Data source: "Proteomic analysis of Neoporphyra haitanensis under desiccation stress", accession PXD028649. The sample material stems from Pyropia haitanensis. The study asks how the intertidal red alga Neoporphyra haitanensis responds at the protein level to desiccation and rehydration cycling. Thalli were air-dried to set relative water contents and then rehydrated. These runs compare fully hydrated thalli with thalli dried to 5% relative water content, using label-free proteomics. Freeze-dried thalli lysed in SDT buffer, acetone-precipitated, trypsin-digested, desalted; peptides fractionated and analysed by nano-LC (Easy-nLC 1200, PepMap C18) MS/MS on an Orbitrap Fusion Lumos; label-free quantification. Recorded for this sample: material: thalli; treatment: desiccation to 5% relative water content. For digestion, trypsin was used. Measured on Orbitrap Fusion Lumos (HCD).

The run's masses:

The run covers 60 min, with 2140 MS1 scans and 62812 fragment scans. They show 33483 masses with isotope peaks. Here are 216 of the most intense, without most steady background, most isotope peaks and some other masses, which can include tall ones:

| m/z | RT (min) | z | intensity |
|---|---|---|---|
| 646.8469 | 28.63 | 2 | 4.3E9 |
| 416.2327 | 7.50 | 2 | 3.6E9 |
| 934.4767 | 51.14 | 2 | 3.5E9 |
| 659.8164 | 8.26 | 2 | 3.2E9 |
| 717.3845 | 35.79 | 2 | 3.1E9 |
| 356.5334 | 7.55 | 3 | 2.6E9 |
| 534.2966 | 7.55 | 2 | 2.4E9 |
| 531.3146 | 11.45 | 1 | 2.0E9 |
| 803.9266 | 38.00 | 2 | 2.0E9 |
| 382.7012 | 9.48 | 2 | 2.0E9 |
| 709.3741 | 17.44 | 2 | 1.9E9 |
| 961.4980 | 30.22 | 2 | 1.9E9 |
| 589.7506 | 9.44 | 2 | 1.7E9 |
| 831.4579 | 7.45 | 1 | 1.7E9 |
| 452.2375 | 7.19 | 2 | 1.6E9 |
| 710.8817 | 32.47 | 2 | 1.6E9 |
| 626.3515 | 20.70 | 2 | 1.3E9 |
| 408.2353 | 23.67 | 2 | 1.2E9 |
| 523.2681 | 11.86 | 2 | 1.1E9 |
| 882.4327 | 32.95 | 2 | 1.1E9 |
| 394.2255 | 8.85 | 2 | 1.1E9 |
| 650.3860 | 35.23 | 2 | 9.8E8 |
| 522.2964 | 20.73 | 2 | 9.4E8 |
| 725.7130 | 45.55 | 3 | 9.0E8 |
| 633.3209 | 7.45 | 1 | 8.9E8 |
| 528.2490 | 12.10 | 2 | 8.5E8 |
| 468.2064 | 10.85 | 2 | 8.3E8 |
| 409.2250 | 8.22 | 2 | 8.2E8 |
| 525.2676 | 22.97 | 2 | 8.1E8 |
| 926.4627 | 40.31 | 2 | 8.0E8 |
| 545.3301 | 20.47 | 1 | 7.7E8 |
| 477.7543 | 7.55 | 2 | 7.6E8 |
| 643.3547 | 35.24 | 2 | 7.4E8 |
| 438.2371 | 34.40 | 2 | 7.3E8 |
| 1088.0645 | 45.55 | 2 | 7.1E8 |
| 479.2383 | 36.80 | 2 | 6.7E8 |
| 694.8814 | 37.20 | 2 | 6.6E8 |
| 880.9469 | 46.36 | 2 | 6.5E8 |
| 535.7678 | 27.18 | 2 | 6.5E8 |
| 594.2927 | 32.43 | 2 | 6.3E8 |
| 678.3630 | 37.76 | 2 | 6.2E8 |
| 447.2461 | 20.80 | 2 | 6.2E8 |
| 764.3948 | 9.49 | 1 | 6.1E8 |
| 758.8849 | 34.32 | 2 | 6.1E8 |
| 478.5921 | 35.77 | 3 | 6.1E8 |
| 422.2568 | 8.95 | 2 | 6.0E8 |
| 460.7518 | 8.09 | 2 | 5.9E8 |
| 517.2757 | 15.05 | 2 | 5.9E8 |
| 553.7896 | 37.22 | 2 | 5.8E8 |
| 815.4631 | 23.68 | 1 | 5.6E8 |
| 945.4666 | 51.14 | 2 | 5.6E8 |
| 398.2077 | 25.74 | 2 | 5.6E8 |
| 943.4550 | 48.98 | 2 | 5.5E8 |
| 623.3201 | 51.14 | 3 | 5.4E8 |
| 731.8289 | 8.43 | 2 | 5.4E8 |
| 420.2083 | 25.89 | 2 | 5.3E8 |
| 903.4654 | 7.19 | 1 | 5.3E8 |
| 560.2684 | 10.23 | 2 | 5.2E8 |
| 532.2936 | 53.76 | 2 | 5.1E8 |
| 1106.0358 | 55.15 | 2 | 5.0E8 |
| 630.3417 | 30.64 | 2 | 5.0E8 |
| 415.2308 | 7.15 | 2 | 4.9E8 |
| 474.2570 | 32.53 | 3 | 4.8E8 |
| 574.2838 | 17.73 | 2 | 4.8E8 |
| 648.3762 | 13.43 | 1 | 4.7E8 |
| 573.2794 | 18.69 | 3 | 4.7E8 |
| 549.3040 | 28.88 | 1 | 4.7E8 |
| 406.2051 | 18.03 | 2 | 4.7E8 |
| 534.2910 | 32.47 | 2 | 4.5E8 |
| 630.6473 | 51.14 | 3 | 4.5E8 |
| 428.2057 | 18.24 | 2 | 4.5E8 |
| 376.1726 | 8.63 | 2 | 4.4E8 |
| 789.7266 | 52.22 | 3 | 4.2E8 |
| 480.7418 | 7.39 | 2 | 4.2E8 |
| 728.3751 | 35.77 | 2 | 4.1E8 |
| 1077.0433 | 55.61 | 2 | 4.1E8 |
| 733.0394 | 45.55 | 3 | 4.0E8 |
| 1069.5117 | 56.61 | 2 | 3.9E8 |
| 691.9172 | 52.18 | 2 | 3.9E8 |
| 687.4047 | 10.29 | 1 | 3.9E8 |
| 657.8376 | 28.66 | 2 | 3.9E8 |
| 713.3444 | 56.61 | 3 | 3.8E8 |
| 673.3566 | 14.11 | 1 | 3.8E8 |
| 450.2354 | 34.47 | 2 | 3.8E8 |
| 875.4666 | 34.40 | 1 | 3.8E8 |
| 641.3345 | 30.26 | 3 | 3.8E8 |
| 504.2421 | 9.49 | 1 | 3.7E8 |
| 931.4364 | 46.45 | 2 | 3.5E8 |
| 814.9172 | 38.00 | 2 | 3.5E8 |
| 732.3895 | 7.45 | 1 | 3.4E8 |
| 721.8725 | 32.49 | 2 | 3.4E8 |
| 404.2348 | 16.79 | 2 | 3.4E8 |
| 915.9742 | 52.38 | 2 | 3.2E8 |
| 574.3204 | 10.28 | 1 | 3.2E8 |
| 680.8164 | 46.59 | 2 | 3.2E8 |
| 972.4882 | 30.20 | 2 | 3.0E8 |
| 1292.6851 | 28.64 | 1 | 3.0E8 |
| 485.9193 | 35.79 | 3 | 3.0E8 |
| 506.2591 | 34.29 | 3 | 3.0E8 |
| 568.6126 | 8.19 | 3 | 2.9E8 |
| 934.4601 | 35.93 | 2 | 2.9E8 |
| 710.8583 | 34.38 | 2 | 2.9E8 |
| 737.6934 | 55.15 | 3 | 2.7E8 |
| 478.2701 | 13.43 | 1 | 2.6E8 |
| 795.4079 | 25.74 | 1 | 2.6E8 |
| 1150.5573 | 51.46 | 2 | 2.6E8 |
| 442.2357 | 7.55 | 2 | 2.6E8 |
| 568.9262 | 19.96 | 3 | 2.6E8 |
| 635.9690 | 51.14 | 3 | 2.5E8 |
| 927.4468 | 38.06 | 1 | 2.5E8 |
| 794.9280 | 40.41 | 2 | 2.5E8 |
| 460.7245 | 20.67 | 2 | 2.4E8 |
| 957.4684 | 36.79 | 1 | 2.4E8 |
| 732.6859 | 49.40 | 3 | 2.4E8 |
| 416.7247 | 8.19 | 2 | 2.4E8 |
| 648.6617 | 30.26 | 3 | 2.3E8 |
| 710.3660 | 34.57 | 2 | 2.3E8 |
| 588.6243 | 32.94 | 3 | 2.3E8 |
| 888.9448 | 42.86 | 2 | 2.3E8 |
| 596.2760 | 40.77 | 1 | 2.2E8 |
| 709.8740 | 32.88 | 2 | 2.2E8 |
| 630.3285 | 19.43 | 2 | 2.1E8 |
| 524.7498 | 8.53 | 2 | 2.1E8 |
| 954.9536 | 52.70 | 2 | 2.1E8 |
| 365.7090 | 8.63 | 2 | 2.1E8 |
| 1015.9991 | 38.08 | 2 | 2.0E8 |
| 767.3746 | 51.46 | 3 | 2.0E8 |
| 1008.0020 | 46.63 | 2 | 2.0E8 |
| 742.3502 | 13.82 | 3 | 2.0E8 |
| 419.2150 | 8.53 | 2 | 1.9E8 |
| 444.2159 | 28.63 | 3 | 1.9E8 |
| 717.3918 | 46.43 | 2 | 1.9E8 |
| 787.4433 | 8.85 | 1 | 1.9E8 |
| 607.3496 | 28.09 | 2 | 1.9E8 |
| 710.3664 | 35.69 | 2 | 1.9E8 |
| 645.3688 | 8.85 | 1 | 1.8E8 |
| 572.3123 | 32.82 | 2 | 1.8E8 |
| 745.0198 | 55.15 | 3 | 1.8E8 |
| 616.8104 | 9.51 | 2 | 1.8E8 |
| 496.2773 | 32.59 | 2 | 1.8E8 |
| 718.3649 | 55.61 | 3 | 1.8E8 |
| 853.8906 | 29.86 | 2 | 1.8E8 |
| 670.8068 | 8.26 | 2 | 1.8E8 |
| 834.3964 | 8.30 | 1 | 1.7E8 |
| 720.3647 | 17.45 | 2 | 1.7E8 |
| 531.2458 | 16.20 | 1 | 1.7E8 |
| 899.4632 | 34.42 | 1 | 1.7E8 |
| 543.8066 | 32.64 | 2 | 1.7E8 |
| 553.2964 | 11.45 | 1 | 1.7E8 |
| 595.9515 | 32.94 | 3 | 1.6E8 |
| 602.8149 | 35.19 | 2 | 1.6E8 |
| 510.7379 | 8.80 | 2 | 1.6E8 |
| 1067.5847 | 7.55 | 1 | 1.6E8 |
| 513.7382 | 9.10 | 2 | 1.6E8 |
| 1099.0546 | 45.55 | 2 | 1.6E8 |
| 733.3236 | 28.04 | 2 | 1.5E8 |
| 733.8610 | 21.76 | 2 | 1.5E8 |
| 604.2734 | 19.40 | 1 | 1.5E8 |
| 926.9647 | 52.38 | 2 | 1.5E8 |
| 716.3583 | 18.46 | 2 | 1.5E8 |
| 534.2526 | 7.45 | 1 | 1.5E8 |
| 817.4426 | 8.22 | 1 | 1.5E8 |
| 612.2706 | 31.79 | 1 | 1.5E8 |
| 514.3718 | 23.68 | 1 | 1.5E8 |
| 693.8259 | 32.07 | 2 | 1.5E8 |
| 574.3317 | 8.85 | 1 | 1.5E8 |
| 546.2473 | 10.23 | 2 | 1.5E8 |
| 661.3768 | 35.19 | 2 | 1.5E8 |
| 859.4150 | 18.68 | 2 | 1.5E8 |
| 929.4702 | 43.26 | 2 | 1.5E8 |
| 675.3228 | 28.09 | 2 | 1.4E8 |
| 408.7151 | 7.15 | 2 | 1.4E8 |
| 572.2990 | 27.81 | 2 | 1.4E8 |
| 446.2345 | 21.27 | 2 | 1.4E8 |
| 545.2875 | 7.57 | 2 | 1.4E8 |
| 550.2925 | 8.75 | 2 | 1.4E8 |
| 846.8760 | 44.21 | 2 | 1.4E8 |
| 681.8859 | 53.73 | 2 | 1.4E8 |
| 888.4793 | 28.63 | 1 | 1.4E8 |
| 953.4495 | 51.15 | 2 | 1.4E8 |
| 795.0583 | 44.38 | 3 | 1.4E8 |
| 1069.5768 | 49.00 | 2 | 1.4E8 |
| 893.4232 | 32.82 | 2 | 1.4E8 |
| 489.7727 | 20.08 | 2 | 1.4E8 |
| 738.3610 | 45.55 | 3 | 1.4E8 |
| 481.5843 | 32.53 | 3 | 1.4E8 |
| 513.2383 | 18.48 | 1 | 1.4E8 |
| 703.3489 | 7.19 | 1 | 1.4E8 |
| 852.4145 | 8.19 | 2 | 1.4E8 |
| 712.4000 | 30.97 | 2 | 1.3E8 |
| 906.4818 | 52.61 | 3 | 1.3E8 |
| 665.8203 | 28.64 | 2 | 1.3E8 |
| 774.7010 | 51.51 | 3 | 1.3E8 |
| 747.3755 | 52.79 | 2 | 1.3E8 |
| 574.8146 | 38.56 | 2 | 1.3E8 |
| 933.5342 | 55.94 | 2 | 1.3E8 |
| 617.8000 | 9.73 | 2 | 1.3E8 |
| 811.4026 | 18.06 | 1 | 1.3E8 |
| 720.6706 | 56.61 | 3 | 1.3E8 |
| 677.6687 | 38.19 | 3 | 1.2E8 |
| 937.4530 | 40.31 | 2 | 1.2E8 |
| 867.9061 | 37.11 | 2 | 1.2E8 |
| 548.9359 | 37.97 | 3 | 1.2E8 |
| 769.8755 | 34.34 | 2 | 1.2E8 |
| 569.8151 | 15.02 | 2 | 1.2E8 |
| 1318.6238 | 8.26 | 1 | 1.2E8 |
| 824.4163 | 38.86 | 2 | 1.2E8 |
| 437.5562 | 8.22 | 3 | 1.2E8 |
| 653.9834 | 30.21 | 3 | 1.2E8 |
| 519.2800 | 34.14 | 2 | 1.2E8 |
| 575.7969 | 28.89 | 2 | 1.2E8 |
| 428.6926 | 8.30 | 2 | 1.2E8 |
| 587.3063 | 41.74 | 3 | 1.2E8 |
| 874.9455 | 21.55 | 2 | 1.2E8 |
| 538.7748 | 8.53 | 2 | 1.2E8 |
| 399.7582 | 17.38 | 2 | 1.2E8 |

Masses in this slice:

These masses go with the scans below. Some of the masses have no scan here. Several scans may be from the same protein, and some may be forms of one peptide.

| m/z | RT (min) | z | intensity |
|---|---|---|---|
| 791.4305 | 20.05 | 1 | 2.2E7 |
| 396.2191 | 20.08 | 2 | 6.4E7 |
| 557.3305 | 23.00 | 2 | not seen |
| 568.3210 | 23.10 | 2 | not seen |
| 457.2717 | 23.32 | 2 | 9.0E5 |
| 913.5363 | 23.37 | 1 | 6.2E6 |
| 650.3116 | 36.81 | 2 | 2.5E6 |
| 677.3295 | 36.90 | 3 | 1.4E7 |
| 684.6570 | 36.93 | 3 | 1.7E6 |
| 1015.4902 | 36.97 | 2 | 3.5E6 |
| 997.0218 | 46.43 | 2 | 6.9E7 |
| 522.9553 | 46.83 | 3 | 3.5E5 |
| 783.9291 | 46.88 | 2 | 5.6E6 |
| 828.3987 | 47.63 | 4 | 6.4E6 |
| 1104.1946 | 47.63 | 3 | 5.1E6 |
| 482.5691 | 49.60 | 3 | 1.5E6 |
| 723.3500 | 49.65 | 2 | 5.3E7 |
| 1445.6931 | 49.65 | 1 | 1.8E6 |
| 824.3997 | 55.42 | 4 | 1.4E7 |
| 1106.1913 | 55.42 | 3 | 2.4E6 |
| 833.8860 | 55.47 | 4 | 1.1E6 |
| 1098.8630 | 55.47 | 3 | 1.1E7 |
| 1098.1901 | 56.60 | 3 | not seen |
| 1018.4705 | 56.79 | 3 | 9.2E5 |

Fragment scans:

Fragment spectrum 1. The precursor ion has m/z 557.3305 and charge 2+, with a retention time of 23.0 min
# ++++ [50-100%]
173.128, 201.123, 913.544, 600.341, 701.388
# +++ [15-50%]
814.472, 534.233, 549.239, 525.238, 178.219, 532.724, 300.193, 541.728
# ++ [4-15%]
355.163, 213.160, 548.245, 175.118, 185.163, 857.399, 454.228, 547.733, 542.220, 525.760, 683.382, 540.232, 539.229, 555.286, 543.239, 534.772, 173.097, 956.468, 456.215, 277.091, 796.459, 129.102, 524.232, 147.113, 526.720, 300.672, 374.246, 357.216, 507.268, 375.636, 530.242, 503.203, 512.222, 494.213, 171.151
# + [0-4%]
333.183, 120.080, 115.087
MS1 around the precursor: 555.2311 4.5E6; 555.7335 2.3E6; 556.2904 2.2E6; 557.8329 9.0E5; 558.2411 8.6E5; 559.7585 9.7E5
Best hit: TVVLTPEQVK
Certainty: very high, 99%
Protein: a variant or close relative of Photosystem II extrinsic protein V (psbV, Q8WKF2, Pyropia yezoensis)
Assigned peaks: 129.102 -> y1-H2O, 147.113 -> y1, 173.128 -> a2, 201.123 -> b2, 213.160 -> internal VL, 300.193 -> b3, 300.672 -> y5²⁺, 355.163 -> internal PEQ, 357.216 -> y3-NH3, 374.246 -> y3, 456.215 -> internal TPEQ, 600.341 -> y5, 683.382 -> y6-H2O, 701.388 -> y6, 796.459 -> y7-H2O, 814.472 -> y7, 913.544 -> y8

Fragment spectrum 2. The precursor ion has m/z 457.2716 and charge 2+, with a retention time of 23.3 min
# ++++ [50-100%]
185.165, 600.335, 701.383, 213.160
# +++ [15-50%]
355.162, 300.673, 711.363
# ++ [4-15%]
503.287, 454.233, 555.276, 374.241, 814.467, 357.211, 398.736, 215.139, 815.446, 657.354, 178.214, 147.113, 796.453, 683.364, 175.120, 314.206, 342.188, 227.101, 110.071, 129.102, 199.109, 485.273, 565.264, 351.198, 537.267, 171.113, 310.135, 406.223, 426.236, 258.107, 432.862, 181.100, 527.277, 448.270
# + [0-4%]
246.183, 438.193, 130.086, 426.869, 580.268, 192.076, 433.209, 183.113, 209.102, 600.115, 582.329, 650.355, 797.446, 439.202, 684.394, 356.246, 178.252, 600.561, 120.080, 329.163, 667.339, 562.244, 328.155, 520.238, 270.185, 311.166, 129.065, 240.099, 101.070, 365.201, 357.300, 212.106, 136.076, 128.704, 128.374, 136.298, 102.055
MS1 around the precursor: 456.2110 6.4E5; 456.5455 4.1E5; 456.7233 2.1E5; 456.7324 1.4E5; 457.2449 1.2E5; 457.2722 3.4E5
Relative to scan 1, the neutral mass is about 200.12 Da lighter. Recurring here: scan 1's y1, y3, y5, y5²⁺, y6 and y7.
Best hit: VLTPEQVK
Certainty: very high, 99%
Protein: a variant or close relative of Photosystem II extrinsic protein V (psbV, Q8WKF2, Pyropia yezoensis)
Assigned peaks: 101.070 -> immonium Q, 102.055 -> immonium E, 129.102 -> y1-H2O, 130.086 -> y1-NH3, 147.113 -> y1, 171.113 -> internal TP-CO, 185.165 -> a2, 199.109 -> internal TP, 213.160 -> b2, 215.139 -> internal LT, 227.101 -> internal PE, 240.099 -> internal EQ-H2O, 246.183 -> y2, 258.107 -> internal EQ, 300.673 -> y5²⁺, 314.206 -> b3, 342.188 -> y6-H2O²⁺, 351.198 -> y6²⁺, 355.162 -> internal PEQ, 357.211 -> y3-NH3, 374.241 -> y3, 398.736 -> y7-H2O²⁺, 448.270 -> parent-H2O²⁺, 454.233 -> internal PEQV, 485.273 -> y4-H2O, 503.287 -> y4, 582.329 -> y5-H2O, 600.335 -> y5, 650.355 -> b6-H2O, 683.364 -> y6-H2O, 701.383 -> y6, 796.453 -> y7-H2O, 797.446 -> y7-NH3, 814.467 -> y7

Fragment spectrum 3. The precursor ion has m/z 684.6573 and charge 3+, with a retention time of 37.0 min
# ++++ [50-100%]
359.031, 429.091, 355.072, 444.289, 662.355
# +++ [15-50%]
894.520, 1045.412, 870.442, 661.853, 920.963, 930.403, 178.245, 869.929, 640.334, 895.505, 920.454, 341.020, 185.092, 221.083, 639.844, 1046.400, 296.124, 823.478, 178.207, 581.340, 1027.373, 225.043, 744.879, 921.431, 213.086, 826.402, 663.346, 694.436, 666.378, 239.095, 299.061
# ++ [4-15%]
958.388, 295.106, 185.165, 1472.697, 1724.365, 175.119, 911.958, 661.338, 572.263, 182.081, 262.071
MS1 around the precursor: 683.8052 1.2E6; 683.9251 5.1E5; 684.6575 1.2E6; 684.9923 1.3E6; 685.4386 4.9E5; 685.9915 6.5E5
Best hit: DPTSYDGAESIAELHPSIK with a sodium ion in place of a proton (+21.982 Da); the site is not settled
Certainty: high, 90%
Protein: Photosystem II extrinsic protein V (psbV, Q8WKF2, Pyropia yezoensis)
Assigned peaks: 185.092 -> a2, 213.086 -> b2, 296.124 -> b3-H2O, 444.289 -> y4, 694.436 -> y6, 744.879 -> y14²⁺, 823.478 -> y7, 869.929 -> y16²⁺, 894.520 -> y8, 920.454 -> y17²⁺, 920.963 -> y17²⁺ M+1, 1027.373 -> b10-H2O

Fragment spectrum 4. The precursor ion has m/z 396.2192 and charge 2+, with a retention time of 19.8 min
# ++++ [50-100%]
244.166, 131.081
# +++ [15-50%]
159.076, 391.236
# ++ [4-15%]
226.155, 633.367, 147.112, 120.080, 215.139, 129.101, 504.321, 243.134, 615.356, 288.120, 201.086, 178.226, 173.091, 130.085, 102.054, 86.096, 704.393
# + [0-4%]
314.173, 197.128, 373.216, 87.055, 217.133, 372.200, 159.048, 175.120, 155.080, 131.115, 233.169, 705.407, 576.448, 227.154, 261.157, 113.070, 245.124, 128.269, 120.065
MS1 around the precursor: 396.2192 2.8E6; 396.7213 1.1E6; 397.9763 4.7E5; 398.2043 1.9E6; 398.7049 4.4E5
Best hit: SAEIFPK
Certainty: very high, 99%
Protein: Photosystem II extrinsic protein V (psbV, Q8WKF2, Pyropia yezoensis)
Assigned peaks: 86.096 -> immonium L/I, 102.054 -> immonium E, 120.080 -> immonium F, 129.101 -> y1-H2O, 130.085 -> y1-NH3, 131.081 -> a2, 147.112 -> y1, 159.076 -> b2, 173.091 -> internal AE-CO, 201.086 -> internal AE, 215.139 -> internal EI-CO, 226.155 -> y2-H2O, 243.134 -> internal EI, 244.166 -> y2, 288.120 -> b3, 314.173 -> internal AEI, 391.236 -> y3, 504.321 -> y4, 615.356 -> y5-H2O, 633.367 -> y5, 704.393 -> y6

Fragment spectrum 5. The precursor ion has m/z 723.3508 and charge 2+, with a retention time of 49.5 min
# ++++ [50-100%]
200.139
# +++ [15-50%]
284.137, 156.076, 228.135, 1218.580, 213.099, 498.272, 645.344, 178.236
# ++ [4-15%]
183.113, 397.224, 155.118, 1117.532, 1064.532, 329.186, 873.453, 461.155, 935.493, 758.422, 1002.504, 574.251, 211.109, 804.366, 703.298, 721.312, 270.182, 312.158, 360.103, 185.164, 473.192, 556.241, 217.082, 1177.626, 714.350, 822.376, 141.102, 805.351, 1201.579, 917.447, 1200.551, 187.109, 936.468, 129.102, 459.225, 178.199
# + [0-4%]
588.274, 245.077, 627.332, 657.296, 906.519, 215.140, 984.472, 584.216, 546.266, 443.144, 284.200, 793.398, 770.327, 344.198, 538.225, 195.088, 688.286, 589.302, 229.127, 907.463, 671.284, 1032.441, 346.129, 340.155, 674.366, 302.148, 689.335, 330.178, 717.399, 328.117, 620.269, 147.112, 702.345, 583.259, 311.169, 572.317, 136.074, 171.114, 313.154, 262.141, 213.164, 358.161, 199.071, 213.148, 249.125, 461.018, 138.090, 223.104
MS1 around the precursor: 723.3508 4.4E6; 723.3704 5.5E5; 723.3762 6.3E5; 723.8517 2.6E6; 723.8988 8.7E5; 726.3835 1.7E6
Best hit: NLTDEDLFTIAGH
Certainty: very high, 99%
Protein: Photosystem II extrinsic protein V (psbV, Q8WKF2, Pyropia yezoensis)
Assigned peaks: 156.076 -> y1, 195.088 -> y2-H2O, 200.139 -> a2, 211.109 -> b2-NH3, 213.099 -> y2, 215.140 -> internal LT, 217.082 -> internal TD, 228.135 -> b2, 249.125 -> internal FT, 284.137 -> y3, 311.169 -> b3-H2O, 312.158 -> b3-NH3, 328.117 -> internal TDE-H2O, 329.186 -> b3, 346.129 -> internal TDE, 397.224 -> y4, 461.155 -> internal TDED, 473.192 -> internal DEDL, 498.272 -> y5, 556.241 -> b5-NH3, 627.332 -> y6-H2O, 645.344 -> y6, 688.286 -> b6, 714.350 -> parent-H2O²⁺, 758.422 -> y7, 873.453 -> y8, 984.472 -> y9-H2O, 1002.504 -> y9, 1032.441 -> b9-NH3, 1117.532 -> y10, 1200.551 -> y11-H2O, 1218.580 -> y11

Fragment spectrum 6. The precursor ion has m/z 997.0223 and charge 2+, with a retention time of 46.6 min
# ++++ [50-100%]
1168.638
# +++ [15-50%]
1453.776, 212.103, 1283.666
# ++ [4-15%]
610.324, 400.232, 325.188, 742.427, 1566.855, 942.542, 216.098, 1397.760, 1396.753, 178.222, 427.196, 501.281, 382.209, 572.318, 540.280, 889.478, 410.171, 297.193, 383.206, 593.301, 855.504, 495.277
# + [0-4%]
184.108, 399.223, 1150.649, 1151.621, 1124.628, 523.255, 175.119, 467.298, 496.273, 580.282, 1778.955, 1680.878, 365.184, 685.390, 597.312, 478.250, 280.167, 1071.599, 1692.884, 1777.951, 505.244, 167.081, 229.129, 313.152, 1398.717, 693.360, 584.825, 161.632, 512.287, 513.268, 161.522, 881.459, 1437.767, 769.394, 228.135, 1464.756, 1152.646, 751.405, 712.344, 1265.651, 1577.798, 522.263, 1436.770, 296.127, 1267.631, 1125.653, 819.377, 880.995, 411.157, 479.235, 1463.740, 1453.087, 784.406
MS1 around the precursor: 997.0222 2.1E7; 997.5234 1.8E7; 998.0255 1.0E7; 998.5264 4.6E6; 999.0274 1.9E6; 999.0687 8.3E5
Best hit: TNPNIGLDPESLGLATPQR
Certainty: very high, 99%
Protein: Photosystem II extrinsic protein V (psbV, Q8WKF2, Pyropia yezoensis)
Assigned peaks: 175.119 -> y1, 184.108 -> internal NP-CO, 212.103 -> internal NP, 216.098 -> b2, 228.135 -> internal NI, 296.127 -> b3-NH3, 313.152 -> b3, 325.188 -> internal PNI, 382.209 -> internal PNIG, 383.206 -> y3-NH3, 399.223 -> internal IGLD, 400.232 -> y3, 410.171 -> b4-NH3, 427.196 -> b4, 501.281 -> y4, 512.287 -> a5, 522.263 -> b5-H2O, 523.255 -> b5-NH3, 540.280 -> b5, 572.318 -> y5, 580.282 -> b6-NH3, 584.825 -> y11²⁺, 610.324 -> internal PNIGLD, 693.360 -> b7-NH3, 742.427 -> y7, 855.504 -> y8, 889.478 -> y17²⁺, 942.542 -> y9, 1151.621 -> y11-NH3, 1168.638 -> y11, 1265.651 -> y12-H2O, 1283.666 -> y12, 1396.753 -> y13, 1397.760 -> y13 M+1, 1453.776 -> y14, 1566.855 -> y15, 1777.951 -> y17, 1778.955 -> y17 M+1

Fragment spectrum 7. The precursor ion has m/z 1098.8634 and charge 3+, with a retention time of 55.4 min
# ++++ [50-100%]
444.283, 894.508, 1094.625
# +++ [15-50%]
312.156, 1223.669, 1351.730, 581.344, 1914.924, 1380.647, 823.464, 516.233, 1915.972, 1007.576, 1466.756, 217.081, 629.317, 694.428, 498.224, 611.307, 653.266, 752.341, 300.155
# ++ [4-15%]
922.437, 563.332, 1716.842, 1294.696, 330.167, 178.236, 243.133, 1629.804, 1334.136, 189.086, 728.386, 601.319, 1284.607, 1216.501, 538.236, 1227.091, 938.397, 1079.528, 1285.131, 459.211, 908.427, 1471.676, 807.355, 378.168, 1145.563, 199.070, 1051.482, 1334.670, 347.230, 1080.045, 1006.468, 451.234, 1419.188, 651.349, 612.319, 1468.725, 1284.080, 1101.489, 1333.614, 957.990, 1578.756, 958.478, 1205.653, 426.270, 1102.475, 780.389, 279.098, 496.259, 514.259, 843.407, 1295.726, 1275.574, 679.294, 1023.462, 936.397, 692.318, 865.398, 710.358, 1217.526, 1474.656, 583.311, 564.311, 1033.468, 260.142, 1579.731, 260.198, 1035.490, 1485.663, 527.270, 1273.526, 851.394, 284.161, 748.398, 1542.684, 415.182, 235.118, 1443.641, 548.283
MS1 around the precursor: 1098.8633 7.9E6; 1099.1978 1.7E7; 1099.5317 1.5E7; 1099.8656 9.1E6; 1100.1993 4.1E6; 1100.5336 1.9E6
Against scan 3, the neutral mass is about 1242.62 Da heavier. The peaks in common include scan 3's y4, y6, y7 and y8.
Best hit: DTIEGLVDYMKDPTSYDGAESIAELHPSIK
Certainty: very high, 99%
Protein: Photosystem II extrinsic protein V (psbV, Q8WKF2, Pyropia yezoensis)
Assigned peaks: 189.086 -> a2, 199.070 -> b2-H2O, 217.081 -> b2, 235.118 -> internal HP, 243.133 -> internal IE, 260.142 -> internal MK, 260.198 -> y2, 279.098 -> internal DY, 300.155 -> internal IEG, 312.156 -> b3-H2O, 330.167 -> b3, 347.230 -> y3, 378.168 -> internal VDY, 426.270 -> y4-H2O, 444.283 -> y4, 451.234 -> internal AELH, 459.211 -> b4, 498.224 -> b5-H2O, 516.233 -> b5, 538.236 -> internal DYMK, 563.332 -> y5-H2O, 564.311 -> y5-NH3, 581.344 -> y5, 601.319 -> a6, 611.307 -> b6-H2O, 629.317 -> b6, 694.428 -> y6, 710.358 -> b7-H2O, 728.386 -> b7, 823.464 -> y7, 843.407 -> b8, 894.508 -> y8, 957.990 -> y18²⁺, 1006.468 -> b9, 1007.576 -> y9, 1079.528 -> y20²⁺, 1094.625 -> y10, 1205.653 -> y11-H2O, 1223.669 -> y11, 1275.574 -> y23-NH3²⁺, 1284.080 -> y23²⁺, 1294.696 -> y12, 1333.614 -> y24²⁺, 1334.670 -> y13-NH3, 1351.730 -> y13, 1380.647 -> b12, 1466.756 -> y14, 1474.656 -> b27²⁺, 1578.756 -> b14, 1629.804 -> y15, 1716.842 -> y16, 1914.924 -> y18

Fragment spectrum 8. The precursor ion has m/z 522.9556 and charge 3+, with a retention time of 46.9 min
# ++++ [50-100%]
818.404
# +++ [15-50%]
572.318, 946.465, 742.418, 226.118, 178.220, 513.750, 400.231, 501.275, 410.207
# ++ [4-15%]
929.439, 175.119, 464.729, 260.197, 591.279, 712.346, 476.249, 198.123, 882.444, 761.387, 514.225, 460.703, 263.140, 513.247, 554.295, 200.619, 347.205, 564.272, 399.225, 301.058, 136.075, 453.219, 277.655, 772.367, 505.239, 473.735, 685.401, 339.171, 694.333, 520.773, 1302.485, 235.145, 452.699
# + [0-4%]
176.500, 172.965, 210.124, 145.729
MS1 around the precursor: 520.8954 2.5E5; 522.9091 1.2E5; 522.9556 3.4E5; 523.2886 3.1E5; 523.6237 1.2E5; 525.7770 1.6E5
Compared with scan 6, this peptide measures about 426.19 Da lighter. The peaks in common include scan 6's y1, y3, y4, y5 and y7.
Best hit: IGLDPESLGLATPQR
Certainty: very high, 99%
Protein: Photosystem II extrinsic protein V (psbV, Q8WKF2, Pyropia yezoensis)
Assigned peaks: 175.119 -> y1, 200.619 -> y3²⁺, 277.655 -> y5-H2O²⁺, 399.225 -> b4, 400.231 -> y3, 501.275 -> y4, 554.295 -> y5-H2O, 572.318 -> y5, 685.401 -> y6, 694.333 -> b7-H2O, 712.346 -> b7, 742.418 -> y7, 882.444 -> b9

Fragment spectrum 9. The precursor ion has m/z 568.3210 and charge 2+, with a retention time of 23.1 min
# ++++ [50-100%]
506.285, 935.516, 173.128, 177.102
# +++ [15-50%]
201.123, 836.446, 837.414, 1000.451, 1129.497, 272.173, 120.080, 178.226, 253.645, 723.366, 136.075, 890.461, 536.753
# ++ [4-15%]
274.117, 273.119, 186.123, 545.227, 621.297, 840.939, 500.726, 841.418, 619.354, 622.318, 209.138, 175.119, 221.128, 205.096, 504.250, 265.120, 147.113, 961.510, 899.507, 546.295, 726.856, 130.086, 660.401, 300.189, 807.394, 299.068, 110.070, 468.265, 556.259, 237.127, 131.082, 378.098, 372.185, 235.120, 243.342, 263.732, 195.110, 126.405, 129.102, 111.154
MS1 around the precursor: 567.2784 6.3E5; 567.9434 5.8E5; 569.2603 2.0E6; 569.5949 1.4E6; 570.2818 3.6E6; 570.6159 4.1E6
Relative to scan 1, this peptide measures about 21.98 Da heavier. Shared peaks include scan 1's b2, b3 and y1. Moved by the same mass: scan 1's y5 to 622.318, y6 to 723.366, y7 to 836.446, y8 to 935.516.
Best hit: TVVLTPEQVK and a sodium ion in place of a proton (+21.982 Da), position not fixed by the fragments
Certainty: high, 90%
Protein: a variant or close relative of Photosystem II extrinsic protein V (psbV, Q8WKF2, Pyropia yezoensis)
Assigned peaks: 129.102 -> y1-H2O, 130.086 -> y1-NH3, 147.113 -> y1, 173.128 -> a2, 201.123 -> b2, 300.189 -> b3, 468.265 -> y8²⁺, 622.318 -> y5, 723.366 -> y6, 836.446 -> y7, 890.461 -> b8, 935.516 -> y8

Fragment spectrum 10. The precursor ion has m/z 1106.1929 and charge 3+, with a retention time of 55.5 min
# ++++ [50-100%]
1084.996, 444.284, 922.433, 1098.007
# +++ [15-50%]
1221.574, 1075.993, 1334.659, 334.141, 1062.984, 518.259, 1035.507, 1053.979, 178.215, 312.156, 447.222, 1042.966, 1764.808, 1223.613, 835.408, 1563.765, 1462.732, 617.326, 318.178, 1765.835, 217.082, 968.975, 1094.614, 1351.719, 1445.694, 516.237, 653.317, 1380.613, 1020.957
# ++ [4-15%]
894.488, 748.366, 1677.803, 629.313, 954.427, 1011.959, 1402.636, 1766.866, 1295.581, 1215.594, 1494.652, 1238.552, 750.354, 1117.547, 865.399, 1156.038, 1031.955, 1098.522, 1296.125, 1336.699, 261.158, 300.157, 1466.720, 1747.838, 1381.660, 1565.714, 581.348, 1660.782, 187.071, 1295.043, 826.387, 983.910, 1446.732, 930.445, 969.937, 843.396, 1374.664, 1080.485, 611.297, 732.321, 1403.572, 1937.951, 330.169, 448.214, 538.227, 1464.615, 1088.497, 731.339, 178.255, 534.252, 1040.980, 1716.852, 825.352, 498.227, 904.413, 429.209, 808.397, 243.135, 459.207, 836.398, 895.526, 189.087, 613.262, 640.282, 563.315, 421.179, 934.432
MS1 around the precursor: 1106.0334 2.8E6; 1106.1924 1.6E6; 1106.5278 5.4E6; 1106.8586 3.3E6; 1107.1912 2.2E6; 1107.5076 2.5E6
Best hit: DTIEGLVDYMKDPTSYDGAESIAELHPSIK and a sodium ion in place of a proton (+21.982 Da), position not fixed by the fragments
Certainty: low, 40%
Lower-ranked matches: another sequence or form (low, 60%)
Protein: Photosystem II extrinsic protein V (psbV, Q8WKF2, Pyropia yezoensis), if the peptide is right
Assigned peaks: 189.087 -> a2, 217.082 -> b2, 312.156 -> b3-H2O, 330.169 -> b3, 444.284 -> y4, 459.207 -> b4, 498.227 -> b5-H2O, 516.237 -> b5, 581.348 -> y5, 611.297 -> b6-H2O, 629.313 -> b6, 826.387 -> y15²⁺, 843.396 -> b8, 894.488 -> y8, 968.975 -> y18²⁺, 1094.614 -> y10, 1156.038 -> y21²⁺, 1238.552 -> b23-H2O²⁺, 1351.719 -> y13, 1380.613 -> b12

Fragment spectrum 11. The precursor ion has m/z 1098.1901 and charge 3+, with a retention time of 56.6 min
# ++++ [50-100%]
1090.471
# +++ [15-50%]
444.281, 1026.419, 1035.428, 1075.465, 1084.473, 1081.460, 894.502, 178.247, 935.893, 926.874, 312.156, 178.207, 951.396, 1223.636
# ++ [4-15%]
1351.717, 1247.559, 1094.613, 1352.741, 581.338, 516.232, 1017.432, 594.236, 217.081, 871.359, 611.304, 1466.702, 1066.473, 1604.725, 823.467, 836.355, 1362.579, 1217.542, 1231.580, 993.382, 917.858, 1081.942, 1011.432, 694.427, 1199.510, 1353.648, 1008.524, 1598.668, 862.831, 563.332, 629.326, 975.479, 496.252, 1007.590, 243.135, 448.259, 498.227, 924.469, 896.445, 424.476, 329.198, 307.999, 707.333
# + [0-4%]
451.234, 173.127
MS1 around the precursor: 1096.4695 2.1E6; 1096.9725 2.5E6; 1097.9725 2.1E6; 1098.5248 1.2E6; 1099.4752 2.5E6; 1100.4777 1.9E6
Best hit: none found

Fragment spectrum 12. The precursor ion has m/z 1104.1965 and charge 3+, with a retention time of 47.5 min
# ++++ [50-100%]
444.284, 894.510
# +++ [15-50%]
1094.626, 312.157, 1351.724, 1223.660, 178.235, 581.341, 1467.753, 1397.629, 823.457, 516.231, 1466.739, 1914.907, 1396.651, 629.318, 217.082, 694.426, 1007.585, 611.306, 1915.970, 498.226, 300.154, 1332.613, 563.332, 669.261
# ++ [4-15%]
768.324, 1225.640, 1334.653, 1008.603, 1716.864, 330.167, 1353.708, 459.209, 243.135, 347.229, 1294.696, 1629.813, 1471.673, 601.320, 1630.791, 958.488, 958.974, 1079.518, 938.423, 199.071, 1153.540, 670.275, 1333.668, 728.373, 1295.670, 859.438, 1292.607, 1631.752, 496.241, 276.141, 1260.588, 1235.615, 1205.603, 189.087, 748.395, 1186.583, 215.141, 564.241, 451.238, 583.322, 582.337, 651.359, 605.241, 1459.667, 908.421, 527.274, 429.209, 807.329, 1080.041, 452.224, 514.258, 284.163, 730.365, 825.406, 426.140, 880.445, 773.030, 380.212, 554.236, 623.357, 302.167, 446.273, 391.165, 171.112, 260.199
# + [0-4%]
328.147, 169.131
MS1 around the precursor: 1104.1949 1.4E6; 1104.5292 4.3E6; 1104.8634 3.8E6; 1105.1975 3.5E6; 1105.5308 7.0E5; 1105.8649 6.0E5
Compared with scan 7, the neutral mass is about 16.00 Da heavier. Shared peaks include scan 7's y11, y12, y13, y14, y15, y16, y18 and y20²⁺. Moved by the same mass: scan 7's b12 to 1396.651.
Best hit: DTIEGLVDYM(ox)KDPTSYDGAESIAELHPSIK
Certainty: very high, 99%
Protein: Photosystem II extrinsic protein V (psbV, Q8WKF2, Pyropia yezoensis)
Assigned peaks: 171.112 -> internal GL, 189.087 -> a2, 199.071 -> b2-H2O, 215.141 -> internal TI, 217.082 -> b2, 243.135 -> internal IE, 260.199 -> y2, 276.141 -> internal M(ox)K, 300.154 -> internal IEG, 302.167 -> a3, 312.157 -> b3-H2O, 330.167 -> b3, 347.229 -> y3, 391.165 -> internal M(ox)KD, 444.284 -> y4, 459.209 -> b4, 498.226 -> b5-H2O, 516.231 -> b5, 563.332 -> y5-H2O, 581.341 -> y5, 601.320 -> a6, 611.306 -> b6-H2O, 629.318 -> b6, 694.426 -> y6, 728.373 -> b7, 823.457 -> y7, 825.406 -> b8-H2O, 894.510 -> y8, 1007.585 -> y9, 1079.518 -> y20²⁺, 1094.626 -> y10, 1223.660 -> y11, 1294.696 -> y12, 1332.613 -> y24-H2O²⁺, 1351.724 -> y13, 1396.651 -> b12, 1466.739 -> y14, 1467.753 -> y14 M+1, 1629.813 -> y15, 1716.864 -> y16, 1914.907 -> y18

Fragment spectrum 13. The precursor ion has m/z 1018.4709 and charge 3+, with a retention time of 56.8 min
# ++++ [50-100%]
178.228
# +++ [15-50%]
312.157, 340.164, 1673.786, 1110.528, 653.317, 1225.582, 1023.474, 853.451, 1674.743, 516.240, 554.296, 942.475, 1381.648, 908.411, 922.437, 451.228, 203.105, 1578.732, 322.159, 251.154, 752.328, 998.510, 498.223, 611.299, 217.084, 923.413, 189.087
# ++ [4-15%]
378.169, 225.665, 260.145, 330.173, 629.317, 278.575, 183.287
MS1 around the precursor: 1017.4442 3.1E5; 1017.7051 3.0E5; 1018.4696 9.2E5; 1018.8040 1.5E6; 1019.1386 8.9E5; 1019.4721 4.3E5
Against scan 7, the neutral mass is about 241.18 Da lighter. The peaks in common include that scan's b2, b3, b5, b6 and b14. Shifted by that mass: scan 7's y4 to 203.105 (y2 here), y5 to 340.164 (y3 here), y8 to 653.317 (y6 here), y10 to 853.451 (y8 here), y13 to 1110.528 (y11 here).
Best hit: DTIEGLVDYMKDPTSYDGAESIAELHPS
Certainty: high, 90%
Protein: Photosystem II extrinsic protein V (psbV, Q8WKF2, Pyropia yezoensis)
Assigned peaks: 189.087 -> a2, 203.105 -> y2, 217.084 -> b2, 251.154 -> internal LH, 260.145 -> internal MK, 312.157 -> b3-H2O, 322.159 -> y3-H2O, 330.173 -> b3, 340.164 -> y3, 378.169 -> internal VDY, 498.223 -> b5-H2O, 516.240 -> b5, 611.299 -> b6-H2O, 629.317 -> b6, 653.317 -> y6, 853.451 -> y8, 1110.528 -> y11, 1225.582 -> y12, 1578.732 -> b14, 1673.786 -> y16

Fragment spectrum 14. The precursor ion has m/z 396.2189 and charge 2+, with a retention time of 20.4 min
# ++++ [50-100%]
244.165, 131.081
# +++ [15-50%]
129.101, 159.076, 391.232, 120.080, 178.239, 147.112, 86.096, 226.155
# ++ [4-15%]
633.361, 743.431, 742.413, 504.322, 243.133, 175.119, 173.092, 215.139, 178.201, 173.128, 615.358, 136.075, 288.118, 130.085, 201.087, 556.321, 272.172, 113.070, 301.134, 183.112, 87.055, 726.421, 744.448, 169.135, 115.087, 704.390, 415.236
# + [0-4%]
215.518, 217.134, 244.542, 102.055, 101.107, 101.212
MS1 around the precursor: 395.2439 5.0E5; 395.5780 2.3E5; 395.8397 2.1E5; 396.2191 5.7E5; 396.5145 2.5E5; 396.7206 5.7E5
Same precursor as scan 4. Shared peaks include that scan's b2, b3, y1, y2, y3, y4, y5 and y6.
Best hit: SAEIFPK
Certainty: very high, 99%
Protein: Photosystem II extrinsic protein V (psbV, Q8WKF2, Pyropia yezoensis)
Assigned peaks: 86.096 -> immonium L/I, 101.107 -> immonium K, 102.055 -> immonium E, 120.080 -> immonium F, 129.101 -> y1-H2O, 130.085 -> y1-NH3, 131.081 -> a2, 147.112 -> y1, 159.076 -> b2, 173.092 -> internal AE-CO, 201.087 -> internal AE, 215.139 -> internal EI-CO, 226.155 -> y2-H2O, 243.133 -> internal EI, 244.165 -> y2, 288.118 -> b3, 391.232 -> y3, 504.322 -> y4, 633.361 -> y5, 704.390 -> y6

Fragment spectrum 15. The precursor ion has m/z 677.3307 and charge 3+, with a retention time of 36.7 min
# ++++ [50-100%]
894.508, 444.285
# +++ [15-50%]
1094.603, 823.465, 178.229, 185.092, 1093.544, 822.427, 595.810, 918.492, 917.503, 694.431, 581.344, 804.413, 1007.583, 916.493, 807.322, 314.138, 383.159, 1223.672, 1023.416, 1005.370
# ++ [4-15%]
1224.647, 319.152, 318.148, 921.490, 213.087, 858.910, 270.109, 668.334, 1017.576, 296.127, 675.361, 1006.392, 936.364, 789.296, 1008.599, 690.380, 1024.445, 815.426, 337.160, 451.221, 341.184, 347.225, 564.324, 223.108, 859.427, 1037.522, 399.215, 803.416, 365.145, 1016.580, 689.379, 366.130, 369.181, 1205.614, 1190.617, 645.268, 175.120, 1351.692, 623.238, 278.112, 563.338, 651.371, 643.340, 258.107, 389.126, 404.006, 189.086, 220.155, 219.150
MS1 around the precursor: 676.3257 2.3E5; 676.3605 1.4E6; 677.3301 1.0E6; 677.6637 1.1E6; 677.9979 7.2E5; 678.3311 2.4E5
Relative to scan 3, this peptide measures about 21.98 Da lighter. Shared peaks include scan 3's b2, y4, y6, y7 and y8.
Best hit: DPTSYDGAESIAELHPSIK
Certainty: very high, 99%
Protein: Photosystem II extrinsic protein V (psbV, Q8WKF2, Pyropia yezoensis)
Assigned peaks: 185.092 -> a2, 213.087 -> b2, 296.127 -> b3-H2O, 314.138 -> b3, 347.225 -> y3, 366.130 -> internal SYD, 383.159 -> b4-H2O, 444.285 -> y4, 563.338 -> y5-H2O, 564.324 -> y5-NH3, 581.344 -> y5, 694.431 -> y6, 789.296 -> b8-H2O, 807.322 -> b8, 815.426 -> y15²⁺, 823.465 -> y7, 894.508 -> y8, 936.364 -> b9, 1005.370 -> b10-H2O, 1007.583 -> y9, 1094.603 -> y10, 1223.672 -> y11

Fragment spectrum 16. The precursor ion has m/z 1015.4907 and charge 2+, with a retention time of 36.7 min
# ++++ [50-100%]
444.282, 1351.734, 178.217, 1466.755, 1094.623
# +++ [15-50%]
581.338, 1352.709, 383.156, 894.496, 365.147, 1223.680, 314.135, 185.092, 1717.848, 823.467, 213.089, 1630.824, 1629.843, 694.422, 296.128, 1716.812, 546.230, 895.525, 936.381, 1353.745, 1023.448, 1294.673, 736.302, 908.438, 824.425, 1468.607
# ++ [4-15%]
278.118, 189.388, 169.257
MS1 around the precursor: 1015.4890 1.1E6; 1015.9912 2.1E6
The same neutral mass as scan 15, at another charge and at about the same time. Shared peaks include scan 15's b3, y4, y5, y6, y7, y8, y10 and y11.
Best hit: DPTSYDGAESIAELHPSIK
Certainty: very high, 99%
Protein: Photosystem II extrinsic protein V (psbV, Q8WKF2, Pyropia yezoensis)
Assigned peaks: 185.092 -> a2, 213.089 -> b2, 296.128 -> b3-H2O, 314.135 -> b3, 383.156 -> b4-H2O, 444.282 -> y4, 546.230 -> b5-H2O, 581.338 -> y5, 694.422 -> y6, 823.467 -> y7, 894.496 -> y8, 1094.623 -> y10, 1223.680 -> y11, 1351.734 -> y13, 1466.755 -> y14, 1629.843 -> y15, 1716.812 -> y16

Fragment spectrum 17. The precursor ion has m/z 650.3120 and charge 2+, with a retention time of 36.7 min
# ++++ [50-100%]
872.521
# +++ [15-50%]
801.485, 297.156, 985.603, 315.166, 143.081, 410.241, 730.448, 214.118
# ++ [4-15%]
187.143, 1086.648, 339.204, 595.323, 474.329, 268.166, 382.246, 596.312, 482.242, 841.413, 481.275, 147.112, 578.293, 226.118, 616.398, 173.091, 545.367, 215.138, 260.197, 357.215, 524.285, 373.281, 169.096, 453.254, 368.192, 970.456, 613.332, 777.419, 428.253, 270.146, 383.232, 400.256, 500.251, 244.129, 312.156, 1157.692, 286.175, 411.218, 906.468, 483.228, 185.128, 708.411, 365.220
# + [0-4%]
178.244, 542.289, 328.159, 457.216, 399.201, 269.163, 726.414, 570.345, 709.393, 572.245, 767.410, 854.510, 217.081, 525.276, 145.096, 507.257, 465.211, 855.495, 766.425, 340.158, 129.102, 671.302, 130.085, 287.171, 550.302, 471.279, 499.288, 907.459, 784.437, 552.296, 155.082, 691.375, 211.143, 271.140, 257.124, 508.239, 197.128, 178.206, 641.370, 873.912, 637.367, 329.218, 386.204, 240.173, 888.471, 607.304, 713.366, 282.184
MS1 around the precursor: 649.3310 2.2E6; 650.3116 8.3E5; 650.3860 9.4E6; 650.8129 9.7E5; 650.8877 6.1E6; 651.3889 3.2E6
Best hit: DTIEGLVDYM(ox)K
Certainty: high, 90%
Protein: Photosystem II extrinsic protein V (psbV, Q8WKF2, Pyropia yezoensis)
Assigned peaks: 129.102 -> y1-H2O, 130.085 -> y1-NH3, 147.112 -> y1, 217.081 -> b2, 312.156 -> b3-H2O, 457.216 -> y3, 508.239 -> y4-CH4SO, 572.245 -> y4, 671.302 -> y5, 777.419 -> y7-CH4SO, 841.413 -> y7, 970.456 -> y8
Another precursor seems to contribute: AAATIAANAATIIK/2 at m/z 650.39, with 143.081 -> b2, 214.118 -> b3, 260.197 -> y2, 315.166 -> b4, 373.281 -> y3, 428.253 -> b5, 474.329 -> y4, 499.288 -> b6, 545.367 -> y5, 730.448 -> y7, 801.485 -> y8, 872.521 -> y9, 985.603 -> y10, 1086.648 -> y11, 1157.692 -> y12

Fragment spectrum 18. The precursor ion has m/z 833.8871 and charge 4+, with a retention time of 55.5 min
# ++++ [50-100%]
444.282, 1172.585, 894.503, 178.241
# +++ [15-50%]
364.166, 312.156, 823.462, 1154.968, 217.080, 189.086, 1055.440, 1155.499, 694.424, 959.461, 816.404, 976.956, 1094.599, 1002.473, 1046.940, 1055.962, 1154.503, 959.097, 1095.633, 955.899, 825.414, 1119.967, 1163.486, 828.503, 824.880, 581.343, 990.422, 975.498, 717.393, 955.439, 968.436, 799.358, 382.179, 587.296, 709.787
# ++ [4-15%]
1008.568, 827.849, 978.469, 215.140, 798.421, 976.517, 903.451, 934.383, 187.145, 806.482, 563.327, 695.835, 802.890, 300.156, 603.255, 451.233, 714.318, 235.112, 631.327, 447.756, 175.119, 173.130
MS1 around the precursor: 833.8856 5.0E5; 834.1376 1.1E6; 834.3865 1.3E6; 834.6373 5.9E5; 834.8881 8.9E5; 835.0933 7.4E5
Best hit: DTIEGLVDYMKDPTSYDGAESIAELHPSIK and a calcium ion in place of two protons (+37.947 Da), position not fixed by the fragments
Certainty: low, 40%
Lower-ranked matches: another sequence or form (low, 60%)
Protein: Photosystem II extrinsic protein V (psbV, Q8WKF2, Pyropia yezoensis), if the peptide is right
Assigned peaks: 187.145 -> internal TI-CO, 189.086 -> a2, 215.140 -> internal TI, 217.080 -> b2, 300.156 -> internal IEG, 312.156 -> b3-H2O, 444.282 -> y4, 447.756 -> y8²⁺, 451.233 -> internal AELH, 563.327 -> y5-H2O, 581.343 -> y5, 694.424 -> y6, 823.462 -> y7, 824.880 -> b15-NH3²⁺, 825.414 -> b8-H2O, 894.503 -> y8, 968.436 -> y18-NH3²⁺, 976.956 -> y18²⁺, 1046.940 -> b19-NH3²⁺, 1055.440 -> b19²⁺, 1094.599 -> y10, 1119.967 -> b20²⁺, 1154.968 -> b21-NH3²⁺, 1155.499 -> y21-NH3²⁺, 1163.486 -> b21²⁺

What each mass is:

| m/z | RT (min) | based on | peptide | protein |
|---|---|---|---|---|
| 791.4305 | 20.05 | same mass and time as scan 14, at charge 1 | SAEIFPK | psbV |
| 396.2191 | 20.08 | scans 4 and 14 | SAEIFPK | psbV |
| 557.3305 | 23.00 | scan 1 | TVVLTPEQVK | a variant or close relative of psbV |
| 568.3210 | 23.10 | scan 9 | TVVLTPEQVK and a sodium ion in place of a proton (+21.982 Da), position not fixed by the fragments | a variant or close relative of psbV |
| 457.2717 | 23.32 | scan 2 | VLTPEQVK | a variant or close relative of psbV |
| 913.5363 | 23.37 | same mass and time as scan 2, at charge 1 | VLTPEQVK | a variant or close relative of psbV |
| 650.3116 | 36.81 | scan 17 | DTIEGLVDYM(ox)K | psbV |
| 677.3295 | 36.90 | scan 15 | DPTSYDGAESIAELHPSIK | psbV |
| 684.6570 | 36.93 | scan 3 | DPTSYDGAESIAELHPSIK, carrying a sodium ion in place of a proton (+21.982 Da) at an undetermined site | psbV |
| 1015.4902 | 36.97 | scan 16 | DPTSYDGAESIAELHPSIK | psbV |
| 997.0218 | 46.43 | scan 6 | TNPNIGLDPESLGLATPQR | psbV |
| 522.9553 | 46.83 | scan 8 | IGLDPESLGLATPQR | psbV |
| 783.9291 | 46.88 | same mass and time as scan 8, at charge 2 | IGLDPESLGLATPQR | psbV |
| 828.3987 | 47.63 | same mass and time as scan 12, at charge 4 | DTIEGLVDYM(ox)KDPTSYDGAESIAELHPSIK | psbV |
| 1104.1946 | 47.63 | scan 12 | DTIEGLVDYM(ox)KDPTSYDGAESIAELHPSIK | psbV |
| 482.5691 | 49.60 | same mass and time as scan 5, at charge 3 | NLTDEDLFTIAGH | psbV |
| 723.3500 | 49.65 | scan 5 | NLTDEDLFTIAGH | psbV |
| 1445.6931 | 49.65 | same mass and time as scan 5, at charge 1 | NLTDEDLFTIAGH | psbV |
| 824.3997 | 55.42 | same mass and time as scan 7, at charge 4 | DTIEGLVDYMKDPTSYDGAESIAELHPSIK | psbV |
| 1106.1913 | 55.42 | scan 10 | DTIEGLVDYMKDPTSYDGAESIAELHPSIK + a sodium ion in place of a proton (+21.982 Da) (site open) (only a guess) | psbV, if the peptide is right |
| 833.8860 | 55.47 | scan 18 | DTIEGLVDYMKDPTSYDGAESIAELHPSIK with a calcium ion in place of two protons (+37.947 Da) (unlocalised) (only a guess) | psbV, if the peptide is right |
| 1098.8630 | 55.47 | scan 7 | DTIEGLVDYMKDPTSYDGAESIAELHPSIK | psbV |
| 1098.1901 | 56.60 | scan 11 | unlabelled | - |
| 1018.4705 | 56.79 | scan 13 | DTIEGLVDYMKDPTSYDGAESIAELHPS | psbV |

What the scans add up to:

- Scans 1, 2, 3, 4, 5, 6, 7, 8, 9, 12, 13, 14, 15, 16 and 17: 10 peptides of Photosystem II extrinsic protein V (psbV, Q8WKF2, Pyropia yezoensis) or of its close relatives. Scans 10 and 18 may belong here too.